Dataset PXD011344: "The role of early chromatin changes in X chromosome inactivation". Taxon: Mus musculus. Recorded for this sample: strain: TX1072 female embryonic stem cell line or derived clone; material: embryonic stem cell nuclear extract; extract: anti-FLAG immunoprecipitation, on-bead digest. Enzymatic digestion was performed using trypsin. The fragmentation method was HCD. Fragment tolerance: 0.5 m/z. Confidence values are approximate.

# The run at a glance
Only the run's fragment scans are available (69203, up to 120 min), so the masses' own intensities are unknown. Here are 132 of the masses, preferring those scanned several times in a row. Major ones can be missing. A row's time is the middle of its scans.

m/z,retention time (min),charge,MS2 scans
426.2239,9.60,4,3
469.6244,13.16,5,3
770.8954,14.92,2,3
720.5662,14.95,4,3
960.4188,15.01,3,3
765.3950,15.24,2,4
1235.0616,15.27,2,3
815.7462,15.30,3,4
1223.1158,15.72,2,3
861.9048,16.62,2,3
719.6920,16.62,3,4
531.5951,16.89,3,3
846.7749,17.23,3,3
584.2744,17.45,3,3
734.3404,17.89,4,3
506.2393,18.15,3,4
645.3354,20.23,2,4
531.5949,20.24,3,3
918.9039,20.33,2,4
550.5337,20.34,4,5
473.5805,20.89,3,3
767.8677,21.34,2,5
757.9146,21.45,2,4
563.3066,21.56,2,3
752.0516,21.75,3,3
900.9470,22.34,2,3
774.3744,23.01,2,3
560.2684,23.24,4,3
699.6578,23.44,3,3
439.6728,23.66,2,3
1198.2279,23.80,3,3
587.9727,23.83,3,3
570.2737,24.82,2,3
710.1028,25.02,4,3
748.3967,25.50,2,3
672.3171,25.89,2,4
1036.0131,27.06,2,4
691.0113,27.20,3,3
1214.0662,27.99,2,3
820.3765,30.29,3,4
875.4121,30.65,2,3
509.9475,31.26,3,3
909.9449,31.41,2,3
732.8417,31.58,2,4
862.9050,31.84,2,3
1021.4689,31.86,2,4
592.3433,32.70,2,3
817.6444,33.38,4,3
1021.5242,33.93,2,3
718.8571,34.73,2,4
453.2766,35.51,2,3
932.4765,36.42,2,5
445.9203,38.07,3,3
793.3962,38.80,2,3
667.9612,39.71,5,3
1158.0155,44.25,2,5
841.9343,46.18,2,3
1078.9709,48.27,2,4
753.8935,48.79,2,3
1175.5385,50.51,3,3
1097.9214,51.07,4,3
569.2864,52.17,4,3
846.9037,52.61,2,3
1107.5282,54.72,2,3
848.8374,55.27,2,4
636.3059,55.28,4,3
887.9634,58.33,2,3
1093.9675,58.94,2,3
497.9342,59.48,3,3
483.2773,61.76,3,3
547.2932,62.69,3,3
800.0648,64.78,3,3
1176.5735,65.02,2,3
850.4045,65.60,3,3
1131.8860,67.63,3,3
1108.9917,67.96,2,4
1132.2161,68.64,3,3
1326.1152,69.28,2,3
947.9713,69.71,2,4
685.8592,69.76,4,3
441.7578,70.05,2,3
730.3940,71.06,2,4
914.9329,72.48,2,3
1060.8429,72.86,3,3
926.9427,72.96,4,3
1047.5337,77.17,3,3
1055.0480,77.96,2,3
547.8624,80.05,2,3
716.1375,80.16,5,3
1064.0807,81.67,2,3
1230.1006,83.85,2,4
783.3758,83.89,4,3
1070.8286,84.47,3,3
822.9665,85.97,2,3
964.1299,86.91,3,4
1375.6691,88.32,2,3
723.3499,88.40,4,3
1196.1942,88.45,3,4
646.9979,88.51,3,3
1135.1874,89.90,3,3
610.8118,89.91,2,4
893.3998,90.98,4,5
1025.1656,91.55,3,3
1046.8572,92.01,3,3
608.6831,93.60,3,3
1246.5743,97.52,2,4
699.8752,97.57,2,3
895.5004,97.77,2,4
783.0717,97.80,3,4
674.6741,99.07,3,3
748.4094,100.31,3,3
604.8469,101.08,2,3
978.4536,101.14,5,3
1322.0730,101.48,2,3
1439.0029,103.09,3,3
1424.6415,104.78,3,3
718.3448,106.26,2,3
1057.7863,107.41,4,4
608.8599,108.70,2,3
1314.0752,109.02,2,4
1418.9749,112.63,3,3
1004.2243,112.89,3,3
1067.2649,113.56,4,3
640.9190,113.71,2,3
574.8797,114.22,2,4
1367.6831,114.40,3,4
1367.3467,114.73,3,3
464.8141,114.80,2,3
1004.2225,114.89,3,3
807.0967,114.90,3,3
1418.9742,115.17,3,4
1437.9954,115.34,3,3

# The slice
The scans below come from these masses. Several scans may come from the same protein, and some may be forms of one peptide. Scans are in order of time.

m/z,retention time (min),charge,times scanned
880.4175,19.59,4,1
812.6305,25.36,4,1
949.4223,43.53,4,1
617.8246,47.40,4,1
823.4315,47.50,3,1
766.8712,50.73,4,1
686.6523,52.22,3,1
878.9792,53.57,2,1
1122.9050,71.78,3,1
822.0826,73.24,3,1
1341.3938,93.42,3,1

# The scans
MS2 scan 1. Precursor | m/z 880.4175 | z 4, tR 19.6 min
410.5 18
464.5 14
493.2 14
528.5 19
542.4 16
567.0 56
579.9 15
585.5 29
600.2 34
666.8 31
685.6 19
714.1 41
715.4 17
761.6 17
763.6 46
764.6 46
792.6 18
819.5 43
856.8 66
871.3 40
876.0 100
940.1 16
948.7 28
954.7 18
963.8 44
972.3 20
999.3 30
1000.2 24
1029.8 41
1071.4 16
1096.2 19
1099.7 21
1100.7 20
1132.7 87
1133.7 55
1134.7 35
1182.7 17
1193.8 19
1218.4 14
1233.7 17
Peak labels:
410.5 → y7²⁺
493.2 → b10²⁺
567.0 → y10²⁺
585.5 → y5
666.8 → b21³⁺
761.6 → y15²⁺
792.6 → b17²⁺
819.5 → y7
856.8 → b18²⁺
876.0 → parent-H2O⁴⁺
948.7 → y8 or y29³⁺
963.8 → b20²⁺
999.3 → b21²⁺
1071.4 → b23²⁺
1132.7 → y10
1133.7 → y10 iso1
1182.7 → b12-NH3
1218.4 → y25²⁺
1233.7 → y11
Top candidate: NRGSGFGHN(+0.98)GVDGNGVGQSQAGSGSTPSEPHPVLEK
Probability correct: 50%
Lower-ranked matches: NRGSGFGHNGVDGN(+0.98)GVGQSQAGSGSTPSEPHPVLEK [15%]; NRGSGFGHNGVDGNGVGQSQAGSGSTPSEPHPVLEK selected as M+1 [5%]; N(+0.98)RGSGFGHNGVDGNGVGQSQAGSGSTPSEPHPVLEK [5%]; anything else [25%]
From: YTH domain-containing family protein 2 (Ythdf2, Q91YT7), if the peptide is right

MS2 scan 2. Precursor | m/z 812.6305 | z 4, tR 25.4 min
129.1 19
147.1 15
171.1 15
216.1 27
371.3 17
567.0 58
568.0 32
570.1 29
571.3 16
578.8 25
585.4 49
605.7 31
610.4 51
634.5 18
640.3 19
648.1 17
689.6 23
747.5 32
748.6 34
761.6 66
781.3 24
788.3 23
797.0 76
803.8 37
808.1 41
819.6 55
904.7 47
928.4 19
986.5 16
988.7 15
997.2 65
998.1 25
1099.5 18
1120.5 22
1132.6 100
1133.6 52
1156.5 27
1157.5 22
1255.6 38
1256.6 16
Peak labels:
129.1 → y1-H2O
147.1 → y1
371.3 → y3-H2O
567.0 → y10²⁺
578.8 → b13²⁺
585.4 → y5
640.3 → b7-NH3
689.6 → y13²⁺
761.6 → y15²⁺
797.0 → y16²⁺
808.1 → parent-H2O⁴⁺
819.6 → y7
904.7 → y18²⁺
928.4 → b10
997.2 → y20²⁺
1099.5 → b12
1132.6 → y10
1133.6 → y10 iso1
1156.5 → b13
1157.5 → b13 iso1
1255.6 → b14
1256.6 → b14 iso1
Top candidate: GSGFGHNGVDGNGVGQSQAGSGSTPSEPHPVLEK
Probability correct: 90%
From: YTH domain-containing family protein 2 (Ythdf2, Q91YT7)

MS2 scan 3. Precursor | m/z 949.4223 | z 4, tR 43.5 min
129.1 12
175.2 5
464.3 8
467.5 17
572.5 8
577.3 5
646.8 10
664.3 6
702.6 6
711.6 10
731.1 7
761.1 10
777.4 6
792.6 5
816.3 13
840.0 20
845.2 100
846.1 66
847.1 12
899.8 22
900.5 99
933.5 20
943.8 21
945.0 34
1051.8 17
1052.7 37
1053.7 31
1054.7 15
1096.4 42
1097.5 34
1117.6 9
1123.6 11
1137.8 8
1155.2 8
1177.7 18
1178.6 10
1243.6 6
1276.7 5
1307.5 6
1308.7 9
Peak labels:
129.1 → y1-H2O
464.3 → y4
467.5 → y8²⁺
577.3 → y5
845.2 → y15²⁺
899.8 → y23³⁺
933.5 → y8
945.0 → parent-H2O⁴⁺
1177.7 → y10
1178.6 → y10 iso1
1243.6 → y21²⁺
1276.7 → y11
Top candidate: CPECGQHLDDPNLKYQQHPEDAVDEPQMLTSEK
Probability correct: 90%
From: DNA (cytosine-5)-methyltransferase 1 (Dnmt1, P13864)

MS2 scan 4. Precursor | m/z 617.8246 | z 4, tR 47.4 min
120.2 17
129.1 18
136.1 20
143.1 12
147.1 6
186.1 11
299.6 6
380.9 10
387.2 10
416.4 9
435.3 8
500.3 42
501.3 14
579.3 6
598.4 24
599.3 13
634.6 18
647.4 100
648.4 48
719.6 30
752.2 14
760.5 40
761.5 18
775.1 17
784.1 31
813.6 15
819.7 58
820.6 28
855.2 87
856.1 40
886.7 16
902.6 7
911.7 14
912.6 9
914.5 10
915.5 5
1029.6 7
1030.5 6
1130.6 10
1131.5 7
Peak labels:
120.2 → immonium F
129.1 → a1 or y1-H2O
136.1 → immonium Y
147.1 → y1
299.6 → y5²⁺
380.9 → b6²⁺
387.2 → b3
416.4 → b7²⁺
435.3 → y4
500.3 → b4
501.3 → b4 iso1
598.4 → y5
599.3 → y5 iso1
634.6 → y11²⁺
647.4 → b5
648.4 → b5 iso1
719.6 → y13²⁺
760.5 → b6
761.5 → b6 iso1
775.1 → y14-H2O²⁺ or b21³⁺
784.1 → y14²⁺
819.7 → y15²⁺
855.2 → y16²⁺
886.7 → b16²⁺
902.6 → b8
911.7 → y17²⁺
1029.6 → y9
1030.5 → y9 iso1
1130.6 → y10
1131.5 → y10 iso1
Top candidate: RTELFIAAEGIHTGQFVYCGKK
Probability correct: 99%
From: Large ribosomal subunit protein uL2 (Rpl8, P62918)

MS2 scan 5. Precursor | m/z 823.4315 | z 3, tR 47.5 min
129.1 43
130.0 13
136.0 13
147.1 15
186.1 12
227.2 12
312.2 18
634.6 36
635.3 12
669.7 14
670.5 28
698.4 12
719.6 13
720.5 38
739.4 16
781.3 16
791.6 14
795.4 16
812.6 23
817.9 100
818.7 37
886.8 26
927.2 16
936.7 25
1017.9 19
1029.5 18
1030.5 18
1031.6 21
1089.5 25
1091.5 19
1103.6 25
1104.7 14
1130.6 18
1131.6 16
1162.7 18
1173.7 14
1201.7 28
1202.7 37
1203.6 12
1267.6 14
Same neutral mass as scan 4, in a different charge state and at about the same time. Shared peaks include that scan's b16²⁺, y1, y9, y10, y11²⁺ and y13²⁺.
Peak labels:
129.1 → a1 or y1-H2O
136.0 → immonium Y
147.1 → y1
634.6 → y11²⁺
719.6 → y13²⁺
720.5 → b13²⁺
886.8 → b16²⁺
927.2 → b17-H2O²⁺
1017.9 → b18²⁺
1029.5 → y9
1031.6 → b9
1130.6 → y10
1131.6 → y10 iso1
1201.7 → b11
1267.6 → y11
Top candidate: RTELFIAAEGIHTGQFVYCGKK
Probability correct: 90%
From: Large ribosomal subunit protein uL2 (Rpl8, P62918)

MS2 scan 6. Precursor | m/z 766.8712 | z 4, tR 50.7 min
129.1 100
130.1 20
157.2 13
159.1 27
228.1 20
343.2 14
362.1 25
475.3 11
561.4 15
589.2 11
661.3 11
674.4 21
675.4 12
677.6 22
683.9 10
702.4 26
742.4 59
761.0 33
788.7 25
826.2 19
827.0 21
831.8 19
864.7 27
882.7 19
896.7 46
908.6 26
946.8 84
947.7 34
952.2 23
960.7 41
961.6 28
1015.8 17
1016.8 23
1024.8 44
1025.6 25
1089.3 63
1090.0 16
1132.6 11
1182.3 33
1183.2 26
Peak labels:
129.1 → y1-H2O
159.1 → immonium W
228.1 → b2
343.2 → b3
561.4 → y4
589.2 → b5
674.4 → y5
675.4 → y5 iso1
702.4 → b6
788.7 → y18³⁺
826.2 → y19³⁺
831.8 → y13²⁺
864.7 → y20³⁺
896.7 → y14²⁺
946.8 → y22³⁺
960.7 → y15²⁺
1024.8 → y16²⁺
1089.3 → y17²⁺
1182.3 → y18²⁺
Top candidate: VKDMDLWEQQEEERITTMQLEREK
Probability correct: 99%
From: Eukaryotic translation initiation factor 3 subunit A (Eif3a, P23116)

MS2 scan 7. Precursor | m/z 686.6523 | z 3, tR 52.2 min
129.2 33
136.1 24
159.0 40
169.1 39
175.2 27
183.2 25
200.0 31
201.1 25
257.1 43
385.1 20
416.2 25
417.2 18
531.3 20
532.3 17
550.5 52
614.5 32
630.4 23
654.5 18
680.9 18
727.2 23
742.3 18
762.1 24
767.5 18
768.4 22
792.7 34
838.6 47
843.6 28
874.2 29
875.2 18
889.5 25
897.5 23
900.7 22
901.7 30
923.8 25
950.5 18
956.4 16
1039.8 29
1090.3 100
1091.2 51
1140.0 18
Peak labels:
129.2 → y1-H2O
136.1 → immonium Y
654.5 → y11²⁺
680.9 → parent-H2O³⁺
762.1 → y13²⁺
843.6 → y14²⁺
900.7 → y15²⁺
950.5 → y16²⁺
956.4 → b17²⁺
Top candidate: SAVDYNTCAGVWSQDKWK
Probability correct: 90%
From: YTH domain-containing family protein 2 (Ythdf2, Q91YT7)

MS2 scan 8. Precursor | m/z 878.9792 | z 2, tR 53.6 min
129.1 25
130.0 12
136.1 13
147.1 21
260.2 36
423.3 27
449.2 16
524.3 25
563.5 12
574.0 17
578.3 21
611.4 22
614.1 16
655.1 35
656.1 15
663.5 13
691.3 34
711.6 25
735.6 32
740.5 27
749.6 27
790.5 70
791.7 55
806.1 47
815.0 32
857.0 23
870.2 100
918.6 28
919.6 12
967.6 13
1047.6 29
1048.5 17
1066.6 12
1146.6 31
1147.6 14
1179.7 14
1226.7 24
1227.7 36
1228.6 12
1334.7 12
Peak labels:
129.1 → a1 or y1-H2O
136.1 → immonium Y
147.1 → y1
260.2 → y2
423.3 → y3
449.2 → b3
524.3 → y4
574.0 → b9²⁺
578.3 → b4
611.4 → y5
655.1 → y11²⁺
691.3 → b5
749.6 → b12²⁺
790.5 → b6
806.1 → b13²⁺
870.2 → parent-H2O²⁺
918.6 → b7
919.6 → b7 iso1
967.6 → y8
1047.6 → b8
1048.5 → b8 iso1
1066.6 → y9
1146.6 → b9
1147.6 → b9 iso1
1179.7 → y10
1334.7 → b11
Top candidate: RYEEIVKEVSTYIK
Probability correct: 99%
From: Elongation factor 1-alpha 1 (Eef1a1, P10126)

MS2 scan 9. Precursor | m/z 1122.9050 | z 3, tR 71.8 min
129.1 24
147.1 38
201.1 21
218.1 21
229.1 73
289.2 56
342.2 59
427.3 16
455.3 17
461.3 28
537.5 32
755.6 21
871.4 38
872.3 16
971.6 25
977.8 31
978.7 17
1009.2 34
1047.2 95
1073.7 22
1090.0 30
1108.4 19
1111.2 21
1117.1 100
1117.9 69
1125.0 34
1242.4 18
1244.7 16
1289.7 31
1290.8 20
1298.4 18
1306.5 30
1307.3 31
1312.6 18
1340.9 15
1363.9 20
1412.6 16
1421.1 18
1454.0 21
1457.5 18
Peak labels:
129.1 → y1-H2O
147.1 → y1
201.1 → a2 or y2-NH3
218.1 → y2
229.1 → b2
289.2 → y3
342.2 → b3
427.3 → a4
455.3 → b4
461.3 → y5
537.5 → y10²⁺
755.6 → b7 or b14²⁺
871.4 → y24³⁺ or b16-H2O²⁺
971.6 → y27³⁺
977.8 → y18²⁺
1009.2 → y28³⁺
1073.7 → y10
1090.0 → b20²⁺ or y30³⁺
1242.4 → y23²⁺
1289.7 → y12
1290.8 → y12 iso1
1306.5 → y24²⁺
1363.9 → y25²⁺
1412.6 → b13
1421.1 → y26²⁺
Top candidate: VEIIANDQGNRTTPSYVAFTDTERLIGDAAK selected as M+1
Probability correct: 85%
Lower-ranked matches: anything else [15%]
From: Heat shock cognate 71 kDa protein (Hspa8, P63017) (or a close relative)

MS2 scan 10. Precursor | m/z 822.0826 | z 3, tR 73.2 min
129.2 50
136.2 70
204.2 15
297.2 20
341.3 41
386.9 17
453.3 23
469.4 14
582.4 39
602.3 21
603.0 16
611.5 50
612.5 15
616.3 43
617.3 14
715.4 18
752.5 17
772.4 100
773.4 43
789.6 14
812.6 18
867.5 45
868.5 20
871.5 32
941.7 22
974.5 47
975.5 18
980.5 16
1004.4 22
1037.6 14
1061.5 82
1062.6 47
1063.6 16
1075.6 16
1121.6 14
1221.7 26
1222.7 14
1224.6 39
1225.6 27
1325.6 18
Peak labels: -
Top candidate: unassigned

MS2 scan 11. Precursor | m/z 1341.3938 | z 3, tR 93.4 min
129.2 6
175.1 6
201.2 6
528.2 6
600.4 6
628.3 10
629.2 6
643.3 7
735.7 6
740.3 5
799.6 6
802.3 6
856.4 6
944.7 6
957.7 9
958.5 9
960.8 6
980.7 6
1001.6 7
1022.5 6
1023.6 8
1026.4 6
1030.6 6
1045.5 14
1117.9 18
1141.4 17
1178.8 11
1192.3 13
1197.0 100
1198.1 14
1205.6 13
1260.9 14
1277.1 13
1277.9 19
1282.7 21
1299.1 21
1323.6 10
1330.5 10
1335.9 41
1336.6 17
Peak labels:
129.2 → y1-H2O
528.2 → b6-H2O
735.7 → y12²⁺
1117.9 → y19²⁺
1205.6 → b34³⁺
1277.1 → b25²⁺
1282.7 → y22²⁺
1299.1 → y36³⁺
Top candidate: KDGSASGTTLLEALDCILPPTRPTDKPLRLPLQDVYK
Probability correct: 60%
Lower-ranked matches: anything else [40%]
From: Elongation factor 1-alpha 1 (Eef1a1, P10126), if the peptide is right

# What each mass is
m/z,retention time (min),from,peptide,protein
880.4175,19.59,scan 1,NRGSGFGHN(+0.98)GVDGNGVGQSQAGSGSTPSEPHPVLEK (only a guess),"Ythdf2, if the peptide is right"
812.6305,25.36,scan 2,GSGFGHNGVDGNGVGQSQAGSGSTPSEPHPVLEK,Ythdf2
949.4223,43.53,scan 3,CPECGQHLDDPNLKYQQHPEDAVDEPQMLTSEK,Dnmt1
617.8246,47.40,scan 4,RTELFIAAEGIHTGQFVYCGKK,Rpl8
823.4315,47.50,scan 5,RTELFIAAEGIHTGQFVYCGKK,Rpl8
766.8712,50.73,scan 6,VKDMDLWEQQEEERITTMQLEREK,Eif3a
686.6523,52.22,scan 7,SAVDYNTCAGVWSQDKWK,Ythdf2
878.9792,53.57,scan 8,RYEEIVKEVSTYIK,Eef1a1
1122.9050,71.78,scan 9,VEIIANDQGNRTTPSYVAFTDTERLIGDAAK selected as M+1,Hspa8 (or a close relative)
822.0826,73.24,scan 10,unknown,-
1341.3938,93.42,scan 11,KDGSASGTTLLEALDCILPPTRPTDKPLRLPLQDVYK (uncertain),"Eef1a1, if the peptide is right"

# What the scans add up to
- Scans 2 and 7: 2 peptides of YTH domain-containing family protein 2 (Ythdf2, Q91YT7). These scans cover residues 358-391 and 475-492 of its 579 residues. Scan 1 may belong here too.